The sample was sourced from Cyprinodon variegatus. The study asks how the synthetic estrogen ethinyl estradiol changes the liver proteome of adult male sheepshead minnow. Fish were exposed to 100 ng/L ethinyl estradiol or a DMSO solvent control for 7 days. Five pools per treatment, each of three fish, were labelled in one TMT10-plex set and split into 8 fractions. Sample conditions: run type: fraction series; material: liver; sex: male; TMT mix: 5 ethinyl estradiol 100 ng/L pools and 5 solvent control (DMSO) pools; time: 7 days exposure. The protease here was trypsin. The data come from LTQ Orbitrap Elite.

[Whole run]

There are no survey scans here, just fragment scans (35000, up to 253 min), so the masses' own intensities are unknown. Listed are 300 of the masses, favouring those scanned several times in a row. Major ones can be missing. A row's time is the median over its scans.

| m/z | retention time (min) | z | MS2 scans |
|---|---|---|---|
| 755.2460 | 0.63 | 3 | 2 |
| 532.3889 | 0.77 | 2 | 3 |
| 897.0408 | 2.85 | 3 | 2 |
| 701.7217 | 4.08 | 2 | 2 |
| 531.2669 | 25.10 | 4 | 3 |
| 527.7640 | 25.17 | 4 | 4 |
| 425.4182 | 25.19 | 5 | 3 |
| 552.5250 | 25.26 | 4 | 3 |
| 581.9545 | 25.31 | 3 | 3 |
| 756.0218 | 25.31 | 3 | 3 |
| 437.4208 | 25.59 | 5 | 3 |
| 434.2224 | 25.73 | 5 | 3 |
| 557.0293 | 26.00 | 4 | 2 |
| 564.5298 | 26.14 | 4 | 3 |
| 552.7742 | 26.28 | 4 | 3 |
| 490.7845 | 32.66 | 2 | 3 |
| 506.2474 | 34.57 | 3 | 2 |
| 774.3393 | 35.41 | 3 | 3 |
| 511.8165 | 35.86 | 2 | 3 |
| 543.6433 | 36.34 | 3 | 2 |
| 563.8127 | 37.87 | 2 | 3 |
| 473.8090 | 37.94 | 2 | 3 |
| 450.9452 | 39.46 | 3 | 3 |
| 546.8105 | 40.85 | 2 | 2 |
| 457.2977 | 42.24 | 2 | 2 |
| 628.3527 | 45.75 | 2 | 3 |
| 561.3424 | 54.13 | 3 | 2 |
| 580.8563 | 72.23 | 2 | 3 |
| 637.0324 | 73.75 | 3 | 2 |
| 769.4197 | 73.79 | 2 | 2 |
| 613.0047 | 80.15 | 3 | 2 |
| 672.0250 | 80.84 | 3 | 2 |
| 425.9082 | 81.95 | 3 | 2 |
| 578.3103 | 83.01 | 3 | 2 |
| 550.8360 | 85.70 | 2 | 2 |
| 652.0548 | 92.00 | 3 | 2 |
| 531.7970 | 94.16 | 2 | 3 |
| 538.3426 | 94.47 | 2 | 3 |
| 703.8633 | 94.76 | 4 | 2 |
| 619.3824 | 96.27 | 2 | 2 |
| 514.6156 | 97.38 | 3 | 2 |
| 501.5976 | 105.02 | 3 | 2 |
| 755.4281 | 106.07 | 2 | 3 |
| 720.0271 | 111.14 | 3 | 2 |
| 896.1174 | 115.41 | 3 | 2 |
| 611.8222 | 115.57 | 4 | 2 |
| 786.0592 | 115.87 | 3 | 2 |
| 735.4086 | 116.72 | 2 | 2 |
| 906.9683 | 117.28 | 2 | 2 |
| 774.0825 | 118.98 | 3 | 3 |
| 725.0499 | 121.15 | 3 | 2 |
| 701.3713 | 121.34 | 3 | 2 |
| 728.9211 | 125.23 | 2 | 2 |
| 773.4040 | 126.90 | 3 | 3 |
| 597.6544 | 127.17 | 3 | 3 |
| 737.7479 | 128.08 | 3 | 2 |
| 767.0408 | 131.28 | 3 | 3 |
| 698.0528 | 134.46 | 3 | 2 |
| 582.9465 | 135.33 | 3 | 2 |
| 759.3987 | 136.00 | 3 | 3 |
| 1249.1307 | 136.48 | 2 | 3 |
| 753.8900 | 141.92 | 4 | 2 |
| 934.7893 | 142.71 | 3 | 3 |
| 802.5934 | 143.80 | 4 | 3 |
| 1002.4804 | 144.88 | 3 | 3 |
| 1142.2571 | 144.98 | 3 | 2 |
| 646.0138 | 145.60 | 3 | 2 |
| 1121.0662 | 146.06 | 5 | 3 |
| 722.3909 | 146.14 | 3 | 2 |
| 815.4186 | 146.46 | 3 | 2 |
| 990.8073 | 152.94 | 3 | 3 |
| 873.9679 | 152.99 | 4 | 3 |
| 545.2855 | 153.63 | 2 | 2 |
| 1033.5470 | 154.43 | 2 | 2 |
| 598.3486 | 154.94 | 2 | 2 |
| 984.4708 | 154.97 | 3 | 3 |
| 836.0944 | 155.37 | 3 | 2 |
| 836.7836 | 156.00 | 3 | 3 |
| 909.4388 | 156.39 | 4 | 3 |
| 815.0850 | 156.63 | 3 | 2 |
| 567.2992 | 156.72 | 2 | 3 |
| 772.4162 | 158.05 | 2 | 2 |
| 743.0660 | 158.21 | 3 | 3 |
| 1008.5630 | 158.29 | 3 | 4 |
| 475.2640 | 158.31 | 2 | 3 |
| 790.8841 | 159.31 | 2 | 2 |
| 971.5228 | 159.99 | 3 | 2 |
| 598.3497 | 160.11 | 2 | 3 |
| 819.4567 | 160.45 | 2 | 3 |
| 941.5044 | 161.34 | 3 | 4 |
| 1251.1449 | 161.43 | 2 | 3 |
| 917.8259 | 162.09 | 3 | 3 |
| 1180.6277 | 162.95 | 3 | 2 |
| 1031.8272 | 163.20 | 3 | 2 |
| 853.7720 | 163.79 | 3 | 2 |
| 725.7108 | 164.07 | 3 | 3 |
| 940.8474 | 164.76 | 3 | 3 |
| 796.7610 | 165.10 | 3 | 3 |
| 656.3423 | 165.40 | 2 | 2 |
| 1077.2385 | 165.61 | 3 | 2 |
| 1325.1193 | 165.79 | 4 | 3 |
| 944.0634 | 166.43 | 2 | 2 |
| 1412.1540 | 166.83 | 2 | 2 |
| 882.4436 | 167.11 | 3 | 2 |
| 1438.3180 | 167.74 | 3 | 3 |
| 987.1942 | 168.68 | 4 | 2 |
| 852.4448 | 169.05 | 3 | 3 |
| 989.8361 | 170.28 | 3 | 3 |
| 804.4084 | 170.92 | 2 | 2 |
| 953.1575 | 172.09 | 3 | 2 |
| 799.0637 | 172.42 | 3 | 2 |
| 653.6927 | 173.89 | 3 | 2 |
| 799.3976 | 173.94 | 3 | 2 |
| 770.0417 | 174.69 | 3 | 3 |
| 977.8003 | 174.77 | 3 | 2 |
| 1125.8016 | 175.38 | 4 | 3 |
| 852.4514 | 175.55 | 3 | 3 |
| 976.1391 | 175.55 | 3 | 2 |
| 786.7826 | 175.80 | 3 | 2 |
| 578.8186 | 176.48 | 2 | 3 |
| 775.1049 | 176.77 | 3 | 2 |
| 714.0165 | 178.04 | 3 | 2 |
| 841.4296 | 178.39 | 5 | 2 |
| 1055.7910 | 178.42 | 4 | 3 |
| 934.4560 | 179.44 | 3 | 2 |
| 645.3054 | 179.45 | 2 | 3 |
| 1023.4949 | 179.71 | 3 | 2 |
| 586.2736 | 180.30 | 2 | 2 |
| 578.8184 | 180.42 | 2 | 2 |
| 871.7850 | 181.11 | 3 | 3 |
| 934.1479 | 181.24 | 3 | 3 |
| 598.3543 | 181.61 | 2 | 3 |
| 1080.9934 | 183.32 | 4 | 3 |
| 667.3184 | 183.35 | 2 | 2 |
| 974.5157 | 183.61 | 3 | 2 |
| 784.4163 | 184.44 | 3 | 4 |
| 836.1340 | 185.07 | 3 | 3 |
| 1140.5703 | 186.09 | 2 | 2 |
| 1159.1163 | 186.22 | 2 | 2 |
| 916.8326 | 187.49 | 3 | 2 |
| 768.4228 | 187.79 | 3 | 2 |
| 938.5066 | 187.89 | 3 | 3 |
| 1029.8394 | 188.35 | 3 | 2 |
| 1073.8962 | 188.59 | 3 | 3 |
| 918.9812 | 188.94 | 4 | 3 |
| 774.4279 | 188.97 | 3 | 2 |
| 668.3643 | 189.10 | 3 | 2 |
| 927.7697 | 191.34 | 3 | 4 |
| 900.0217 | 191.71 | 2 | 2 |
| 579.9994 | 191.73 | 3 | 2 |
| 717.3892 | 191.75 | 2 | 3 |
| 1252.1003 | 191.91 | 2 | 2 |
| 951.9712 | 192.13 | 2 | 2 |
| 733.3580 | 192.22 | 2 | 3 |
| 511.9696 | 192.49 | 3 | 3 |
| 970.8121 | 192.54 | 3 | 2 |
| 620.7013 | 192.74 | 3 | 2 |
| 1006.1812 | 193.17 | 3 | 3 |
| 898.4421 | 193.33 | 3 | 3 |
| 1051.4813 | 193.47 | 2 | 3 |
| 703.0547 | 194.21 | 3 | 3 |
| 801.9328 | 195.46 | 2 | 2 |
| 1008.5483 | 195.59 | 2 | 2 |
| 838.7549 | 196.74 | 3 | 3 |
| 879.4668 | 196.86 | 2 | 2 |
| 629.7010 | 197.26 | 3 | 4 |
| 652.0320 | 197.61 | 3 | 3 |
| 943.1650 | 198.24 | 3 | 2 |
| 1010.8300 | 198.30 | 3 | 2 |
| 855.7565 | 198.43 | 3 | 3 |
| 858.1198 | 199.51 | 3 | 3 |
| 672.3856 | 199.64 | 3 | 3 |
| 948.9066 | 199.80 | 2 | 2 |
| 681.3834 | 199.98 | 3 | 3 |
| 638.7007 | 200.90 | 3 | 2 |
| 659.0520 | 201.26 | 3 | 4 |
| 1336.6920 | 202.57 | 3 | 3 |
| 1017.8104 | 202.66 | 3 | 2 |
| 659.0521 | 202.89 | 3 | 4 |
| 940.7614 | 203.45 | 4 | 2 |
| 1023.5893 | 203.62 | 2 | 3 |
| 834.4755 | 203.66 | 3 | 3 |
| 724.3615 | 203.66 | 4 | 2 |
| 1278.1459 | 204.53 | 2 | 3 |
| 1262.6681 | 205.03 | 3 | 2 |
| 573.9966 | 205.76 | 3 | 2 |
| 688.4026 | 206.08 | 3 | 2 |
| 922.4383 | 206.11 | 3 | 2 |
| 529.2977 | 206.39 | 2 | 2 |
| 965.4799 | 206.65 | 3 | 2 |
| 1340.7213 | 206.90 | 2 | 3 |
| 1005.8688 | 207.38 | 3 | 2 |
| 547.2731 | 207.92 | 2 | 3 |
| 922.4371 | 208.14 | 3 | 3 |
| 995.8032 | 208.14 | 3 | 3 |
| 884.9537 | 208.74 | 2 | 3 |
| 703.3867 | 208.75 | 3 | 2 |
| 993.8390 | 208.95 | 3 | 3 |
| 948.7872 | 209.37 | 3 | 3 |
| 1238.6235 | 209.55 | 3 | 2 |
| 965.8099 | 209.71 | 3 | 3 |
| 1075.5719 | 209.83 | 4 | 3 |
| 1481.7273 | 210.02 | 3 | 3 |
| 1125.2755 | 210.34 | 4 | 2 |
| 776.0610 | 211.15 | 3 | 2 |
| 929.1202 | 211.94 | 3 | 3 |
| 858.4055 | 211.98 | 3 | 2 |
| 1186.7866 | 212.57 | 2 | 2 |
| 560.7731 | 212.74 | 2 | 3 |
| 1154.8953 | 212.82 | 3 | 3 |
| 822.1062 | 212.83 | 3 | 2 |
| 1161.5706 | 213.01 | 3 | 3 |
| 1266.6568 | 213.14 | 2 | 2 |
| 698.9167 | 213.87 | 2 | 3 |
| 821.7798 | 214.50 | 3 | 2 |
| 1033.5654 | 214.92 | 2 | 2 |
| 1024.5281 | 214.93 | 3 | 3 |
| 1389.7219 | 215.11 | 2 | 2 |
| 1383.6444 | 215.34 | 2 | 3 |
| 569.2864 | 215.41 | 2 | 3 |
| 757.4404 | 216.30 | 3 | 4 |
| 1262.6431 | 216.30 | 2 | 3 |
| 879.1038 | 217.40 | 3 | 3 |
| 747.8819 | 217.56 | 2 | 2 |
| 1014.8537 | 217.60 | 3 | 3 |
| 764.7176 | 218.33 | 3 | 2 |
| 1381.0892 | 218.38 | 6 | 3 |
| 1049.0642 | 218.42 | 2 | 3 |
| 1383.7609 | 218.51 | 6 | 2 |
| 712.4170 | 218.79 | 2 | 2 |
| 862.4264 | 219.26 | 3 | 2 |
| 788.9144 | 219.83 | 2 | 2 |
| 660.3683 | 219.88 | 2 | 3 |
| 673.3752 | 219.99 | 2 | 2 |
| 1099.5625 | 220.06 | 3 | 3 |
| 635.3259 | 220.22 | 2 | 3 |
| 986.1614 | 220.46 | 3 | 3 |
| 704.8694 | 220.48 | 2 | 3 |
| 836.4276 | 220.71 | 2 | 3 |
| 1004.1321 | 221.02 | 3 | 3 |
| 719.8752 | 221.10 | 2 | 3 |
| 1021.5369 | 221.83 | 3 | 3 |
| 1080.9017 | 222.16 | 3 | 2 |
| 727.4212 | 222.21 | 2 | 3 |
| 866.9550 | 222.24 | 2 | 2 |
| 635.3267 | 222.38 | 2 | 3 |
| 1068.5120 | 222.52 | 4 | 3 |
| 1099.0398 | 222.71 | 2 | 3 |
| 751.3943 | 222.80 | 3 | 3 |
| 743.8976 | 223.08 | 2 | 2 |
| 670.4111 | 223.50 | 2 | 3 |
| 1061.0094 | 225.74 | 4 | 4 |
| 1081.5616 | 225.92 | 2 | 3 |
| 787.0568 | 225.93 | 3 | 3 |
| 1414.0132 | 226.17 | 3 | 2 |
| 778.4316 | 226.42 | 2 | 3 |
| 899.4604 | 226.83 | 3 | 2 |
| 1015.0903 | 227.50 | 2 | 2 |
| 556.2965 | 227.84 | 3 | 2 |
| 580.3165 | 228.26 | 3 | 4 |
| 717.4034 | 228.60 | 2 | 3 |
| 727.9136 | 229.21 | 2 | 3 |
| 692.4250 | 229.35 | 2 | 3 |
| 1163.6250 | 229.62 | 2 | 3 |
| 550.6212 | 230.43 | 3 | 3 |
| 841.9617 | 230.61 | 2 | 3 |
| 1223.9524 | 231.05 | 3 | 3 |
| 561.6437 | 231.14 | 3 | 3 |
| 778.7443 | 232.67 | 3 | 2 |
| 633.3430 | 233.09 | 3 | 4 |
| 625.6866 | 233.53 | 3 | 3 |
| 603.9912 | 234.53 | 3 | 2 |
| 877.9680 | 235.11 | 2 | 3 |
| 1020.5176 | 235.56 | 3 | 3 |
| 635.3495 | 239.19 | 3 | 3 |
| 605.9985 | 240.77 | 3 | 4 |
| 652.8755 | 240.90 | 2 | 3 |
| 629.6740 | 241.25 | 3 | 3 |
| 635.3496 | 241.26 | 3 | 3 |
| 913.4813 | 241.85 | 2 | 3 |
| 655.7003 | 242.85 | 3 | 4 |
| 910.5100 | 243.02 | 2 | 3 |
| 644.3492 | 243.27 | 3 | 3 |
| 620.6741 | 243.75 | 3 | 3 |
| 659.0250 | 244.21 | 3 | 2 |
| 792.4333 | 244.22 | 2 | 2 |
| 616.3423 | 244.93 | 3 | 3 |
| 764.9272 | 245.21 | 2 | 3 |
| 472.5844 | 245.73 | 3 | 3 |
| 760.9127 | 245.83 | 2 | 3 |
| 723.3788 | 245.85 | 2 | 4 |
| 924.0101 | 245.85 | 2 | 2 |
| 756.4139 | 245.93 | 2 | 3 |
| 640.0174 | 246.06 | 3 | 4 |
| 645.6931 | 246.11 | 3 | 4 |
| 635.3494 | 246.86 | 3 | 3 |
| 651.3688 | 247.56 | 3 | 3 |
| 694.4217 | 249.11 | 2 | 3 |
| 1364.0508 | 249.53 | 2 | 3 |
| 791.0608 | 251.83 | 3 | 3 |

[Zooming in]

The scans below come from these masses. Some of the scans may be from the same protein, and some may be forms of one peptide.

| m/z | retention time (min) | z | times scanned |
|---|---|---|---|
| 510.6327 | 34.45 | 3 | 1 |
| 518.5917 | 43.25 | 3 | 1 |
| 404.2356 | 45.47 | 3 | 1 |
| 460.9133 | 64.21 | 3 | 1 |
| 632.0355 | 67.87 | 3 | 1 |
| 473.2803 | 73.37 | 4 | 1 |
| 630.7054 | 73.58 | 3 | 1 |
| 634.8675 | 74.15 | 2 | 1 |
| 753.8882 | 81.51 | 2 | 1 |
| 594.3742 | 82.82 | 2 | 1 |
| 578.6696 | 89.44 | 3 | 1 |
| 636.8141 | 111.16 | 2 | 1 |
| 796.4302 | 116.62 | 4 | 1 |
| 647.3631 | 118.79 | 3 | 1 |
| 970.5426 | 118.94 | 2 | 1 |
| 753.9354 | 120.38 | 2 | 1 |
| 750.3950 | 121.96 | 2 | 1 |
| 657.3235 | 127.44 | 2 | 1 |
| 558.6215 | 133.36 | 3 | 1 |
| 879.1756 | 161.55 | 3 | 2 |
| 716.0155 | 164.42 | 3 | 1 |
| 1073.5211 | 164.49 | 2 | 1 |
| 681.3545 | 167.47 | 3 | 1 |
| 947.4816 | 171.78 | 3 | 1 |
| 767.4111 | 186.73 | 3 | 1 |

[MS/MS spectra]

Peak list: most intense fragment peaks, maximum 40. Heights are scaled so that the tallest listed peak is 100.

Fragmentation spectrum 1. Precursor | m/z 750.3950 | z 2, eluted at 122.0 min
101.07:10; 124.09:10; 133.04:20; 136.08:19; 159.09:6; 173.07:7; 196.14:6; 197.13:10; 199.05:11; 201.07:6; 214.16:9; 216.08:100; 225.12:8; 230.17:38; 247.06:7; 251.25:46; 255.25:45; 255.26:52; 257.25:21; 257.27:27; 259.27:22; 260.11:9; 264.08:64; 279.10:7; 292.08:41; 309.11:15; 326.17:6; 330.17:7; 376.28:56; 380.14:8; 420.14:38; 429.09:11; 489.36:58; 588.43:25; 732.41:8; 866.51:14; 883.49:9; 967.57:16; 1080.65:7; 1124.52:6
Ranked matches: {"C[Carbamidomethyl]MQLTDYVIK[TMT6plex]": "firm, 99%"}
Ions assigned:
a2 264.08
y2 489.36
y1 376.28
b2 292.08
whole tag 230.17
b3 420.14
y3 588.43
a1 133.04
Y immonium 136.08
y6 967.57
y5 866.51
Q immonium 101.07
internal MQ 260.11
internal TDY 380.14
internal DY 279.10
y7 1080.65
internal LTD 330.17
b9 1124.52

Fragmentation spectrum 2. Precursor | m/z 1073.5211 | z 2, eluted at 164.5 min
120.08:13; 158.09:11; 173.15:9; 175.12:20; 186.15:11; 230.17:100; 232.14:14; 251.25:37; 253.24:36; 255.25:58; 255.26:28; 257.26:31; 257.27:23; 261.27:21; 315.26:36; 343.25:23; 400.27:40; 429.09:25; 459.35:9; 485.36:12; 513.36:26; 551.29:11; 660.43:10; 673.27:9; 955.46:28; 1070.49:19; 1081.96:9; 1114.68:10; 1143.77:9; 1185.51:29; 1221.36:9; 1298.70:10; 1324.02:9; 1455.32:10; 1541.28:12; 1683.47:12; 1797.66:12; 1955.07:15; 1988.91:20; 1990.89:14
Ranked matches: {"[TMT6plex]-IGIFGEDDDVSSMAFTGR": "firm, 99%"}
Ions assigned:
whole tag 230.17
b2 400.27
a1 315.26
y11 1185.51
y9 955.46
b3 513.36
b1 343.25
y1 175.12
y10 1070.49
y2 232.14
F immonium 120.08
a3 485.36
y5 551.29
y1-NH3 158.09
b4 660.43

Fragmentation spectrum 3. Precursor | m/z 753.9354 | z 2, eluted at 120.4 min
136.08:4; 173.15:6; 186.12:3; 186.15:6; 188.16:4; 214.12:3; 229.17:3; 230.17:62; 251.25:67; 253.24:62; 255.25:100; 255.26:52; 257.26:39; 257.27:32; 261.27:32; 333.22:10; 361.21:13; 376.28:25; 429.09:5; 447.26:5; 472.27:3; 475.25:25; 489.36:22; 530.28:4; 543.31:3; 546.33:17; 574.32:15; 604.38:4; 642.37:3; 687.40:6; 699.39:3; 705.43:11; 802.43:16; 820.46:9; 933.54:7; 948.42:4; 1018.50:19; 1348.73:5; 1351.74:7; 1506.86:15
Ranked matches: {"[TMT6plex]-MNVLDTDIK[TMT6plex]": "firm, 99%"}
Ions assigned:
whole tag 230.17
b2 475.25
y1 376.28
y2 489.36
b7 1018.50
a3 546.33
b5 802.43
prec 1506.86
b3 574.32
b1 361.21
y4 705.43
a1 333.22
y5 820.46
y6 933.54
b4 687.40
a2 447.26
y3 604.38

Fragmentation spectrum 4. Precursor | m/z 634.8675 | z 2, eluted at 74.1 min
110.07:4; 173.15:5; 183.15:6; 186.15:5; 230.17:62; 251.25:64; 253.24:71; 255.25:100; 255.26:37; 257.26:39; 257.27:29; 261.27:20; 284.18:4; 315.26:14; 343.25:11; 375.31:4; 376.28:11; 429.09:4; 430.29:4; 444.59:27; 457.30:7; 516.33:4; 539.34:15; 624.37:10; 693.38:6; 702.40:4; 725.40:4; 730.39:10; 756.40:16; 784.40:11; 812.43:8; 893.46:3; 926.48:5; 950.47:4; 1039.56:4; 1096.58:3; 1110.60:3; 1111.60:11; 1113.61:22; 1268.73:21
Ranked matches: {"[TMT6plex]-LNSGEYK[TMT6plex]": "good, 90%"}
Ions assigned:
whole tag 230.17
prec 1268.73
y2 539.34
a1 315.26
b1 343.25
y1 376.28
b5 730.39
y5 812.43
b2 457.30
y6 926.48
a5 702.40
y4 725.40
a3 516.33
b6 893.46

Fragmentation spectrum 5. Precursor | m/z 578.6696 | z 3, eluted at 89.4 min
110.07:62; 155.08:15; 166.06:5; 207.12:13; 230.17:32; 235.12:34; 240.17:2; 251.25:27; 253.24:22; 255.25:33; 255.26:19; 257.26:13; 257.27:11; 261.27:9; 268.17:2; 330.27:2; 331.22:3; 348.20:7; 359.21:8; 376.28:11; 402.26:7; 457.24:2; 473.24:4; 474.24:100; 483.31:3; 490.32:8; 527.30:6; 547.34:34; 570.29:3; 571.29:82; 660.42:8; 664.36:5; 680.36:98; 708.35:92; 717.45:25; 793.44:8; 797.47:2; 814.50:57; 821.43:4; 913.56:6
Ranked matches: {"[TMT6plex]-EDPHIVPGIGNK[TMT6plex]": "firm, 99%"}
Ions assigned:
b2 474.24
a4 680.36
b4 708.35
b3 571.29
H immonium 110.07
y6 814.50
y3 547.34
internal PH 235.12
whole tag 230.17
y5 717.45
internal PG 155.08
internal PH-CO 207.12
y1 376.28
a5 793.44
y2 490.32
y4 660.42
b1 359.21
internal PHI 348.20
y7 913.56
b5 821.43
a1 331.22
y6-NH3 797.47
internal PGI 268.17

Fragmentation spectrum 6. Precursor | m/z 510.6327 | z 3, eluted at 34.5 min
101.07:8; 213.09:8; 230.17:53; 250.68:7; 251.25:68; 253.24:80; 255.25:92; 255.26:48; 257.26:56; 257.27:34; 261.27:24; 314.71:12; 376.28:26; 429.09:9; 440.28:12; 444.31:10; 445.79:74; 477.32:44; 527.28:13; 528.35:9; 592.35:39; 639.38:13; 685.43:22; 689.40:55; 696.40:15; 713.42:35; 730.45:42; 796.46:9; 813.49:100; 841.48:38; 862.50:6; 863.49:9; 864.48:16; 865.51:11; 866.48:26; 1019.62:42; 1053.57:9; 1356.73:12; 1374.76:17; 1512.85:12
Ranked matches: {"[TMT6plex]-RAAQGQPDTK[TMT6plex]": "firm, 99%"}
Ions assigned:
a6 813.49
y4 689.40
whole tag 230.17
y2 477.32
y3 592.35
b6 841.48
b5 713.42
y1 376.28
a5 685.43
b5-NH3 696.40
b8(2+) 527.28
b4-NH3 639.38
b2-NH3 440.28
b3 528.35
b8 1053.57
Q immonium 101.07

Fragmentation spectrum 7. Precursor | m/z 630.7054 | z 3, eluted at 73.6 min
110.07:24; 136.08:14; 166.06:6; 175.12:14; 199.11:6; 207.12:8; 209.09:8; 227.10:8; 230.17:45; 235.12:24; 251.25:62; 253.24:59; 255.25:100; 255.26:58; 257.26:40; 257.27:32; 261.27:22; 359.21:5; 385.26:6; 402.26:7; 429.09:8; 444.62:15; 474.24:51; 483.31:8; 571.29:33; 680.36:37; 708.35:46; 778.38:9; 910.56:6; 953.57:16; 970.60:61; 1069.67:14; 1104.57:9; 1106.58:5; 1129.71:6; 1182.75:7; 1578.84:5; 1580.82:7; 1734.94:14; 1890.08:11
Against scan 5, the neutral mass is about 156.11 Da heavier. The peaks in common include scan 5's b1, b2, b3 and b4. Moved by the same mass: scan 5's y6 to 970.60 (y7 here), y7 to 1069.67 (y8 here).
Ranked matches: {"[TMT6plex]-EDPHIVPGIGNK[TMT6plex]R": "firm, 99%"}
Ions assigned:
y7 970.60
b2 474.24
b4 708.35
whole tag 230.17
a4 680.36
b3 571.29
H immonium 110.07
y7-NH3 953.57
y1 175.12
y8 1069.67
y9 1182.75
b1 359.21

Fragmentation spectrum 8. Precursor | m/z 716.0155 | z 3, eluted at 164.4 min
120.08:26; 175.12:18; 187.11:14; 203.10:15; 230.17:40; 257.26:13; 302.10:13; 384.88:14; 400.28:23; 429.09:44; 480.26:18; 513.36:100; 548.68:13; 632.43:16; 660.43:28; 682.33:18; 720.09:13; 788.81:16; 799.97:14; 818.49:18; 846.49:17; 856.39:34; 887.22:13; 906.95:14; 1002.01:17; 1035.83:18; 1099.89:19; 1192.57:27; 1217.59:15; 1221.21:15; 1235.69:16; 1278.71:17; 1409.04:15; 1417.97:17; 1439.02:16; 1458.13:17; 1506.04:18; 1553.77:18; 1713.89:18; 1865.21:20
The same neutral mass as scan 2, at another charge and at about the same time. The peaks in common include that scan's b2, b3, b4 and y1.
Ranked matches: {"[TMT6plex]-IGIFGEDDDVSSMAFTGR": "good, 90%"}
Ions assigned:
b3 513.36
whole tag 230.17
y8 856.39
b4 660.43
F immonium 120.08
b2 400.28
y4 480.26
y1 175.12
y6 682.33
b6 846.49
internal GED 302.10

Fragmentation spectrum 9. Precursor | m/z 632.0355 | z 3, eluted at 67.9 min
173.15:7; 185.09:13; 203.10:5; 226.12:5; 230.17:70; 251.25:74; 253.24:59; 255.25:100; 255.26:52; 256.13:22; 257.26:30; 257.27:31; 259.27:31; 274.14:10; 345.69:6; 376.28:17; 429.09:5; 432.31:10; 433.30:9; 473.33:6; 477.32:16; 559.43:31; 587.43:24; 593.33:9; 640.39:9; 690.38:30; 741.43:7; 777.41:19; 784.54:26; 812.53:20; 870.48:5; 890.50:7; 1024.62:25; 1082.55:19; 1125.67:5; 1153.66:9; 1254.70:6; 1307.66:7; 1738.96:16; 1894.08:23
Ranked matches: {"[TMT6plex]-K[TMT6plex]PQPDETYTK[TMT6plex]": "firm, 99%"}
Ions assigned:
whole tag 230.17
a1 559.43
a3 784.54
b5 1024.62
b1 587.43
prec 1894.08
b3 812.53
y7 1082.55
y1 376.28
y2 477.32
b6 1153.66
y3 640.39
y4 741.43
y9 1307.66
b7 1254.70
y5 870.48
a6 1125.67

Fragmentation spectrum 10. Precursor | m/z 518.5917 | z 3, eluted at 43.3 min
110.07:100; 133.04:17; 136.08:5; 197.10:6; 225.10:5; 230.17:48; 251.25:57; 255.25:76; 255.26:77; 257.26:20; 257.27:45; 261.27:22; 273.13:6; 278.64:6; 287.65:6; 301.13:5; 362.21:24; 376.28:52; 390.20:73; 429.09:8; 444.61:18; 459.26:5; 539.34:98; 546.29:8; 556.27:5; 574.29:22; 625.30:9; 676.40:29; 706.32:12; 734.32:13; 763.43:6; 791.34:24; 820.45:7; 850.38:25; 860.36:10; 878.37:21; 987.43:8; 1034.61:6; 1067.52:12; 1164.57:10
Ranked matches: {"[TMT6plex]-C[Carbamidomethyl]PSC[Carbamidomethyl]GSHYK[TMT6plex]": "firm, 99%"}
Ions assigned:
H immonium 110.07
y2 539.34
b1 390.20
y1 376.28
whole tag 230.17
y3 676.40
a6 850.38
b5 791.34
a1 362.21
b3 574.29
b6 878.37
C(cam) immonium 133.04
b4 734.32
a4 706.32
y7 1067.52
b6-H2O 860.36
y8 1164.57
a3 546.29
y5 820.45
internal HY-CO 273.13
internal SH-CO 197.10
y4 763.43
a2 459.26
b3-H2O 556.27
internal HY 301.13
Y immonium 136.08
internal SH 225.10

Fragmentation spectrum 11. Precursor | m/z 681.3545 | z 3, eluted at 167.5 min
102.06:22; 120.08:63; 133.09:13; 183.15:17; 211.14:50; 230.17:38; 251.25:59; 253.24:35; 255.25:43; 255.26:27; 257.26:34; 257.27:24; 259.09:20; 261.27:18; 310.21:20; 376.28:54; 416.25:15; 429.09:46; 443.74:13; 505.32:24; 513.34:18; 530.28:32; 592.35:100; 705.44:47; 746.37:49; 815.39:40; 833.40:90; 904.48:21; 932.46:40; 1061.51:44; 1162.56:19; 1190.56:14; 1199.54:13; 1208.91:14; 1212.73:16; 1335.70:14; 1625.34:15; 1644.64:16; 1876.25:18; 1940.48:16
Ranked matches: {"[TMT6plex]-WNTDSVEEFLSEK[TMT6plex]": "firm, 99%"}
Ions assigned:
y3 592.35
b5 833.40
F immonium 120.08
y1 376.28
b4 746.37
y4 705.44
b7 1061.51
b6 932.46
b5-H2O 815.39
whole tag 230.17
y2 505.32
E immonium 102.06
a6 904.48
internal EE 259.09
a8 1162.56
b1 416.25
b8 1190.56

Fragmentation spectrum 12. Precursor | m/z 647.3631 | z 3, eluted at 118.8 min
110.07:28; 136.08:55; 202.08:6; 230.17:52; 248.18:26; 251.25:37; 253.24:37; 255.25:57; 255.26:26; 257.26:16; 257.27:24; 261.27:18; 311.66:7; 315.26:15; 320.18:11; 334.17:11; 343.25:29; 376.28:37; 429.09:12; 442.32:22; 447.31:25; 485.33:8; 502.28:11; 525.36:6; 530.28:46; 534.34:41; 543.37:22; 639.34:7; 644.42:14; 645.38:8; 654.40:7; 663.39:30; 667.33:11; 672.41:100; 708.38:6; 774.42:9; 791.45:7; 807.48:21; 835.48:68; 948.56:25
Ranked matches: {"[TMT6plex]-IVTEYLNSQESAK[TMT6plex]": "firm, 99%"}
Ions assigned:
b4 672.41
b5 835.48
Y immonium 136.08
whole tag 230.17
y3 534.34
y1 376.28
y4 663.39
b1 343.25
y2 447.31
b6 948.56
b2 442.32
b3 543.37
a5 807.48
a1 315.26
a4 644.42
y5-NH3 774.42
y4-H2O 645.38
y5 791.45
b4-H2O 654.40
b3-H2O 525.36
internal NS 202.08

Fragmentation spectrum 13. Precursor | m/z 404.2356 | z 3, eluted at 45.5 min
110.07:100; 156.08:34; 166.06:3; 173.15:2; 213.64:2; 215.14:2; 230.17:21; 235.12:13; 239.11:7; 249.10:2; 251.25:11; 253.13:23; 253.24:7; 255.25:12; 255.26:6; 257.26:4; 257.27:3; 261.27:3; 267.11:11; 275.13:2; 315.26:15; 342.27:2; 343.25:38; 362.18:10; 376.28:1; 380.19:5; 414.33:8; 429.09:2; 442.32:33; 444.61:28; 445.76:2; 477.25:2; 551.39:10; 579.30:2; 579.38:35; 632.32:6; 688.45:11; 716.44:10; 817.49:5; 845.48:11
Ranked matches: {"[TMT6plex]-LVHHELPH": "firm, 99%"}
Ions assigned:
H immonium 110.07
b1 343.25
b3 579.38
y1 156.08
b2 442.32
y2 253.13
whole tag 230.17
a1 315.26
y2-H2O 235.12
b5 845.48
internal HE 267.11
a4 688.45
a3 551.39
b4 716.44
internal HEL-H2O 362.18
a2 414.33
internal HE-CO 239.11
y5 632.32
a5 817.49
internal HEL 380.19
internal HE-H2O 249.10
internal HH 275.13
y4-H2O 477.25

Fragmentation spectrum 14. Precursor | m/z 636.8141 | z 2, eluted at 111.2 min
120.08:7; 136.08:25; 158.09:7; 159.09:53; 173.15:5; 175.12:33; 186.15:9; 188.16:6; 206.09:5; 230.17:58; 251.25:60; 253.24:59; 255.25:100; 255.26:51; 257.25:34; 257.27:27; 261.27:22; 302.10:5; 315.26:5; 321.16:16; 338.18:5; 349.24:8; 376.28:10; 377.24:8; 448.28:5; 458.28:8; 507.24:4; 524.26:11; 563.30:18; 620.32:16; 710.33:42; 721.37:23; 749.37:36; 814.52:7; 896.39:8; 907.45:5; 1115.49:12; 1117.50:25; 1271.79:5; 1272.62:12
Ranked matches: {"[TMT6plex]-FADGEWYR": "firm, 99%"}
Ions assigned:
whole tag 230.17
W immonium 159.09
y5 710.33
b5 749.37
y1 175.12
Y immonium 136.08
a5 721.37
b3 563.30
y2-NH3 321.16
b4 620.32
prec 1272.62
y3 524.26
a1 349.24
y7 896.39
b1 377.24
F immonium 120.08
y1-NH3 158.09
y2 338.18
b2 448.28
internal DGE 302.10
y3-NH3 507.24

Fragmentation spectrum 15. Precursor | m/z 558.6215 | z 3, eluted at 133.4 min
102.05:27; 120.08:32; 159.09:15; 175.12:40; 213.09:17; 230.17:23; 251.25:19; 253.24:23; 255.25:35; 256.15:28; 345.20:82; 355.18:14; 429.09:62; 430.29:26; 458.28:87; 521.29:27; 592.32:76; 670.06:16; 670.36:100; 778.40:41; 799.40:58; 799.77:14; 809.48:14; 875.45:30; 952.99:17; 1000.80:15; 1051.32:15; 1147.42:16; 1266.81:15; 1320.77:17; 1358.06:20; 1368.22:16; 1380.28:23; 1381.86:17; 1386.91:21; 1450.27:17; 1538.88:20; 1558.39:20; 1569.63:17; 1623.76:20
Ranked matches: {"[TMT6plex]-DIPDEPWAFQAR": "firm, 99%"}
Ions assigned:
b4 670.36
b2 458.28
b1 345.20
y5 592.32
b5 799.40
y6 778.40
y1 175.12
F immonium 120.08
y7 875.45
E immonium 102.05
y4 521.29
a2 430.29
whole tag 230.17
internal PD 213.09
W immonium 159.09
internal PWA 355.18

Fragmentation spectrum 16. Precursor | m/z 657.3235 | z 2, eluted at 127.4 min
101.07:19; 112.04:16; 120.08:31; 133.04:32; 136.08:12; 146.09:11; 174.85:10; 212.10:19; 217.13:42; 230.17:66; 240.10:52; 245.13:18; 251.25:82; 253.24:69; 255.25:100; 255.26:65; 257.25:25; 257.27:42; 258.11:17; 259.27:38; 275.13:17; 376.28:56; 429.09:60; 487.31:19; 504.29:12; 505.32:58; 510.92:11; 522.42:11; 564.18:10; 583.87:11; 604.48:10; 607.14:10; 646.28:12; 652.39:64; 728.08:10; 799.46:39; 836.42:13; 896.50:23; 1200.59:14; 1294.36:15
Ranked matches: {"[Acetyl]-SQC[Carbamidomethyl]PFFEK[TMT6plex]": "firm, 99%"}
Ions assigned:
whole tag 230.17
y3 652.39
y2 505.32
y1 376.28
b2-H2O 240.10
y4 799.46
C(cam) immonium 133.04
F immonium 120.08
y5 896.50
y2-H2O 487.31
Q immonium 101.07
b2 258.11

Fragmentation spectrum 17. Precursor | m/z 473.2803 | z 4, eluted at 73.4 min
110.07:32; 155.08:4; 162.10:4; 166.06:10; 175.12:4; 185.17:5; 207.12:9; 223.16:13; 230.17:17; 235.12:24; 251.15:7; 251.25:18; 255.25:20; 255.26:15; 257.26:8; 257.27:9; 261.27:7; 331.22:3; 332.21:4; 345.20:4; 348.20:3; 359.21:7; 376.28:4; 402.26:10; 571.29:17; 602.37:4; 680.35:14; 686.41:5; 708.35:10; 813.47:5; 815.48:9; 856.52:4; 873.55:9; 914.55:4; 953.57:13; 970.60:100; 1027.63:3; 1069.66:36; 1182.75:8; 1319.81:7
The same neutral mass as scan 7, at another charge and at about the same time. The peaks in common include scan 7's b1, b3, b4, y1, y7, y8 and y9.
Ranked matches: {"[TMT6plex]-EDPHIVPGIGNK[TMT6plex]R": "firm, 99%"}
Ions assigned:
y7 970.60
y8 1069.66
H immonium 110.07
internal PH 235.12
whole tag 230.17
b3 571.29
a4 680.35
internal HI-CO 223.16
y7-NH3 953.57
b4 708.35
y6 873.55
internal PH-CO 207.12
y9 1182.75
y10 1319.81
b1 359.21
internal HI 251.15
y4-NH3 686.41
y1 175.12
internal PG 155.08
y6-NH3 856.52
a1 331.22
internal PHI 348.20

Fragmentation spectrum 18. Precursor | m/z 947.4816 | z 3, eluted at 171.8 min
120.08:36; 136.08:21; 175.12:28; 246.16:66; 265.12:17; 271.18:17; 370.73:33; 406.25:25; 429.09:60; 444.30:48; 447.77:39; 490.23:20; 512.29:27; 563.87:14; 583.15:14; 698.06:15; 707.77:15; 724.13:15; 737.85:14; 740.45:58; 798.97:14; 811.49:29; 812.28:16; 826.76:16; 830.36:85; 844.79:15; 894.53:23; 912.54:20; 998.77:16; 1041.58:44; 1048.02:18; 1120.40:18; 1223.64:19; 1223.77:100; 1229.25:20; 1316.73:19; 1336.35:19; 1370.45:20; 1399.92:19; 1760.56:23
Ranked matches: {"[TMT6plex]-TLPAQATEYTFAFIQVPQDEDAR": "good, 90%"}
Ions assigned:
y7 830.36
y2 246.16
b5 740.45
b2 444.30
b8 1041.58
F immonium 120.08
b6 811.49
y1 175.12
b7-H2O 894.53
Y immonium 136.08
b7 912.54
y4 490.23
internal YT 265.12

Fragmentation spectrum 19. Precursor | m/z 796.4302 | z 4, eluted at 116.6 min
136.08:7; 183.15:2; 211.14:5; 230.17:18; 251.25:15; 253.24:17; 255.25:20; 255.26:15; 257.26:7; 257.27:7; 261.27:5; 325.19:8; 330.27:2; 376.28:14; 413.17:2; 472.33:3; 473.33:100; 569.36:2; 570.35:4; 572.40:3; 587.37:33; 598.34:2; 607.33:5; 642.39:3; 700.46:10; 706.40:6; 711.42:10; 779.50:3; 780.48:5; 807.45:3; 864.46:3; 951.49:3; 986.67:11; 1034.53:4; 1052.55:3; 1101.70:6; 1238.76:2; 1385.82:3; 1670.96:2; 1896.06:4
Ranked matches: {"[TMT6plex]-EFTVTGSTYAPEGEVFHN[Deamidated]GK[TMT6plex]PVK[TMT6plex]": "firm, 98%"}
Ions assigned:
whole tag 230.17
y1 376.28
y5 986.67
Y immonium 136.08
y6 1101.70
b4 706.40
b3 607.33
b8-H2O 1034.53
b8 1052.55
b5 807.45
b6 864.46
y8 1385.82
y3 572.40
b7 951.49
y7 1238.76
y11 1670.96

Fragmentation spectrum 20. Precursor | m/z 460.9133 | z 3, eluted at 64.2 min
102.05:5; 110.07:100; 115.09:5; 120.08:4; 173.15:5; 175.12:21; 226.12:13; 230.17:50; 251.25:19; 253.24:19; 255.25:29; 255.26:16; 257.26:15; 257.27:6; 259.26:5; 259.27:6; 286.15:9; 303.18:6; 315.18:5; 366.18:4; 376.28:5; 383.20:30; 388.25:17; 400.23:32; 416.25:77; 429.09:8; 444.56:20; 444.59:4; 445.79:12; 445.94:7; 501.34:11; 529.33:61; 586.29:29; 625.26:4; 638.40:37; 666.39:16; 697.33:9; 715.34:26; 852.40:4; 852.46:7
Ranked matches: {"[TMT6plex]-WLHEGEPQR": "firm, 99%"}
Ions assigned:
H immonium 110.07
b1 416.25
b2 529.33
whole tag 230.17
a3 638.40
y3 400.23
y3-NH3 383.20
y5 586.29
y6 715.34
y1 175.12
a1 388.25
b3 666.39
internal PQ 226.12
a2 501.34
y6-H2O 697.33
y2-NH3 286.15
b5 852.46
y2 303.18
E immonium 102.05
y7 852.40

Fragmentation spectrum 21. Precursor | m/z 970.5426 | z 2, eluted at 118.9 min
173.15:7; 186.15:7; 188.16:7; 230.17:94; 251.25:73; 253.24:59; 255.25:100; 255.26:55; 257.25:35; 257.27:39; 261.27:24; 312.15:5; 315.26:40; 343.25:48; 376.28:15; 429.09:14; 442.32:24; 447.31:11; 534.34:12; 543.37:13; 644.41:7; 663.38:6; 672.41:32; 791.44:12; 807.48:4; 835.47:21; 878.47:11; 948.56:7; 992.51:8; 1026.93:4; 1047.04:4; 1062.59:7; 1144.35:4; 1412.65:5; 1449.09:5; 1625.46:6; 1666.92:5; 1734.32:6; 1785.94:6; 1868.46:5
The same neutral mass as scan 12, at another charge and at about the same time. Recurring here: scan 12's b4, b5, b6, y1, y2, y3, y4 and y5.
Ranked matches: {"[TMT6plex]-IVTEYLNSQESAK[TMT6plex]": "firm, 99%"}
Ions assigned:
whole tag 230.17
b1 343.25
a1 315.26
b4 672.41
b2 442.32
b5 835.47
y1 376.28
b3 543.37
y3 534.34
y5 791.44
y6 878.47
y2 447.31
y7 992.51
b7 1062.59
a4 644.41
b6 948.56
y4 663.38
a5 807.48

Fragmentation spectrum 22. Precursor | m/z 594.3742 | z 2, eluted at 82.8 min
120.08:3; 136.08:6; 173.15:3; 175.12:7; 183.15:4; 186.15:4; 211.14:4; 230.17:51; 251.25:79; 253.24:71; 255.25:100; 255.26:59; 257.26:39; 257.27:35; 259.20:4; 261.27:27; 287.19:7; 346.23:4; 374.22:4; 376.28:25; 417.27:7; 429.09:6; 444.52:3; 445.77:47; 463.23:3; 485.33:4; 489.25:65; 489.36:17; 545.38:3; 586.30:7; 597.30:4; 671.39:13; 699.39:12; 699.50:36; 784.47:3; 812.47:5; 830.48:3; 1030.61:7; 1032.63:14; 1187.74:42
Ranked matches: {"[TMT6plex]-GSDPILK[TMT6plex]": "good, 90%", "[TMT6plex]-GSDPLIK[TMT6plex]": "speculative, 5%"}
Mass alone cannot separate the I and L versions.
Ions assigned (first sequence):
b3 489.25
whole tag 230.17
prec 1187.74
y4 699.50
y1 376.28
y2 489.36
a5 671.39
b5 699.39
b1 287.19
b4 586.30
b6 812.47
a1 259.20
a2 346.23
b2 374.22

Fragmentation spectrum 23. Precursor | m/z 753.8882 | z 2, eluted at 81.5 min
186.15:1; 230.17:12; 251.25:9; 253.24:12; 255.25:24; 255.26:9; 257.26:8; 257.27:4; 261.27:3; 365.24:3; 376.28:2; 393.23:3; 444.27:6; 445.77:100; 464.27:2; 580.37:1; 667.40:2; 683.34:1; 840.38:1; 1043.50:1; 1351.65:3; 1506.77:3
Ranked matches: {"[TMT6plex]-YASC[Carbamidomethyl]ESGFK[TMT6plex]": "good, 90%"}
Ions assigned:
whole tag 230.17
b1 393.23
prec 1506.77
a1 365.24
y1 376.28
y4 667.40
b2 464.27
b5 840.38
y3 580.37
y7 1043.50

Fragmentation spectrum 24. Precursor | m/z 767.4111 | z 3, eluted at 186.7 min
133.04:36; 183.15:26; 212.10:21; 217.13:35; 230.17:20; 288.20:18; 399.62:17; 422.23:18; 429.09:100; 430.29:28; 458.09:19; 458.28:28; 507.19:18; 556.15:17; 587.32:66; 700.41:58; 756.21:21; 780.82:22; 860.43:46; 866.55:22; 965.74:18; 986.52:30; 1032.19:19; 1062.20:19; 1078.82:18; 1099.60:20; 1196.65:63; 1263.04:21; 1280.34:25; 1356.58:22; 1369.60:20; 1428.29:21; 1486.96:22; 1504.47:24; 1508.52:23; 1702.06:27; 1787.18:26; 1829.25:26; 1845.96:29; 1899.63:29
Ranked matches: {"[TMT6plex]-VEELC[Carbamidomethyl]PFPLEALQQELR": "firm, 99%"}
Ions assigned:
b3 587.32
y10 1196.65
b4 700.41
b5 860.43
C(cam) immonium 133.04
y8 986.52
b2 458.28
a2 430.29
y9 1099.60
whole tag 230.17
y2 288.20

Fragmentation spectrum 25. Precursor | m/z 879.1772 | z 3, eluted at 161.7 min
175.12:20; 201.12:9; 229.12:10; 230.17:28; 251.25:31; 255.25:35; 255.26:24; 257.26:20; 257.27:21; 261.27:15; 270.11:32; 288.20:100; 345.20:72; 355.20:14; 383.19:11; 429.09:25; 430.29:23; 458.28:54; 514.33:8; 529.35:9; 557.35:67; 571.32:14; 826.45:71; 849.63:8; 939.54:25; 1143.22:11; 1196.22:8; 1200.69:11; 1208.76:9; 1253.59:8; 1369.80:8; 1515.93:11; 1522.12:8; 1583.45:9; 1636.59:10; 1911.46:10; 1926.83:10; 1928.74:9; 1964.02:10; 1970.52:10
Ranked matches: {"[TMT6plex]-DIVPGDIVEVAVGDK[TMT6plex]VPADIR": "firm, 99%"}
Ions assigned:
y2 288.20
b1 345.20
b6 826.45
b3 557.35
b2 458.28
internal PGD 270.11
whole tag 230.17
b7 939.54
a2 430.29
y1 175.12
y5 571.32
internal PGDI 383.19
internal DI 229.12
a3 529.35
internal DI-CO 201.12
y7(2+) 514.33
y11 1369.80

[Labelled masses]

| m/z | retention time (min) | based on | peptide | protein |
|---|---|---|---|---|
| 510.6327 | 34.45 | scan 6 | [TMT6plex]-RAAQGQPDTK[TMT6plex] | Staphylococcal nuclease domain-containing protein (A0A3Q2CS05) |
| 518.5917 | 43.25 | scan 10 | [TMT6plex]-C[Carbamidomethyl]PSC[Carbamidomethyl]GSHYK[TMT6plex] | Cytochrome c oxidase subunit 5B, mitochondrial (A0A3Q2CEI9) |
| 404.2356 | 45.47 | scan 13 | [TMT6plex]-LVHHELPH | Cytochrome c oxidase subunit 5B, mitochondrial (A0A3Q2CEI9) |
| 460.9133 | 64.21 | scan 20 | [TMT6plex]-WLHEGEPQR | Cytochrome c oxidase subunit 5B, mitochondrial (A0A3Q2CEI9) |
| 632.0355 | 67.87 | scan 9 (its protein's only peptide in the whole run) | [TMT6plex]-K[TMT6plex]PQPDETYTK[TMT6plex] | Glutathione S-transferase (A0A3Q2GP25) (rests on one peptide) |
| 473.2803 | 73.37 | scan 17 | [TMT6plex]-EDPHIVPGIGNK[TMT6plex]R | Cytochrome c oxidase subunit 5B, mitochondrial (A0A3Q2CEI9) |
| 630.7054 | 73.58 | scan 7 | [TMT6plex]-EDPHIVPGIGNK[TMT6plex]R | Cytochrome c oxidase subunit 5B, mitochondrial (A0A3Q2CEI9) |
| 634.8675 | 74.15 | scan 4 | [TMT6plex]-LNSGEYK[TMT6plex] | Staphylococcal nuclease domain-containing protein (A0A3Q2CS05) |
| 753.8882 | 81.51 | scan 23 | [TMT6plex]-YASC[Carbamidomethyl]ESGFK[TMT6plex] | 5'-nucleotidase, cytosolic IIa (A0A3Q2DH82) |
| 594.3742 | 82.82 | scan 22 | [TMT6plex]-GSDPILK[TMT6plex] | Selenoprotein F (A0A3Q2GEU0) |
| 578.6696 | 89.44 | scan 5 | [TMT6plex]-EDPHIVPGIGNK[TMT6plex] | Cytochrome c oxidase subunit 5B, mitochondrial (A0A3Q2CEI9) |
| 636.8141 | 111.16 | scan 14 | [TMT6plex]-FADGEWYR | Staphylococcal nuclease domain-containing protein (A0A3Q2CS05) |
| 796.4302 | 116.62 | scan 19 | [TMT6plex]-EFTVTGSTYAPEGEVFHN[Deamidated]GK[TMT6plex]PVK[TMT6plex] | Calcium-transporting ATPase (A0A3Q2G8D6) |
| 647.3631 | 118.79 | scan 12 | [TMT6plex]-IVTEYLNSQESAK[TMT6plex] | Staphylococcal nuclease domain-containing protein (A0A3Q2CS05) |
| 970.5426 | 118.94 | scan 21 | [TMT6plex]-IVTEYLNSQESAK[TMT6plex] | Staphylococcal nuclease domain-containing protein (A0A3Q2CS05) |
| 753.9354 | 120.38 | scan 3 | [TMT6plex]-MNVLDTDIK[TMT6plex] | Calcium-transporting ATPase (A0A3Q2G8D6) |
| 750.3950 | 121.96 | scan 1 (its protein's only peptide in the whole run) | C[Carbamidomethyl]MQLTDYVIK[TMT6plex] | Large ribosomal subunit protein eL14 (A0A3Q2DLH5) (rests on one peptide) |
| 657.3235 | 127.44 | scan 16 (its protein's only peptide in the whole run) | [Acetyl]-SQC[Carbamidomethyl]PFFEK[TMT6plex] | TDO2 (rests on one peptide) |
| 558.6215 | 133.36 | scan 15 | [TMT6plex]-DIPDEPWAFQAR | Staphylococcal nuclease domain-containing protein (A0A3Q2CS05) |
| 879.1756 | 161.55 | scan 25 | [TMT6plex]-DIVPGDIVEVAVGDK[TMT6plex]VPADIR | Calcium-transporting ATPase (A0A3Q2G8D6) |
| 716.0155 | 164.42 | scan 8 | [TMT6plex]-IGIFGEDDDVSSMAFTGR | Calcium-transporting ATPase (A0A3Q2G8D6) |
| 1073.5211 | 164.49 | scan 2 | [TMT6plex]-IGIFGEDDDVSSMAFTGR | Calcium-transporting ATPase (A0A3Q2G8D6) |
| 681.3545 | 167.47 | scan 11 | [TMT6plex]-WNTDSVEEFLSEK[TMT6plex] | Selenoprotein F (A0A3Q2GEU0) |
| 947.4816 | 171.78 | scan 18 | [TMT6plex]-TLPAQATEYTFAFIQVPQDEDAR | Staphylococcal nuclease domain-containing protein (A0A3Q2CS05) |
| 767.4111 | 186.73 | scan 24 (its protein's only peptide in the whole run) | [TMT6plex]-VEELC[Carbamidomethyl]PFPLEALQQELR | 2-oxoadipate dehydrogenase complex component E1 (A0A3Q2CPD6) (rests on one peptide) |

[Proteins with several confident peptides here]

- Scans 2, 3, 8, 19 and 25: 4 peptides of Calcium-transporting ATPase (A0A3Q2G8D6). These scans cover residues 145-165, 382-404, 453-461 and 638-655 of its 1043 residues.
- Scans 4, 6, 12, 14, 15, 18 and 21: 6 peptides of Staphylococcal nuclease domain-containing protein (A0A3Q2CS05). These scans cover residues 61-82, 360-366, 741-748, 789-811 and 875-887 of its 911 residues.
- Scans 5, 7, 10, 13, 17 and 20: 5 peptides of Cytochrome c oxidase subunit 5B, mitochondrial (A0A3Q2CEI9). These scans cover residues 72-84 and 101-126 of its 126 residues.
- Scans 11 and 22: 2 peptides of Selenoprotein F (A0A3Q2GEU0). These scans cover residues 97-103 and 120-132 of its 136 residues.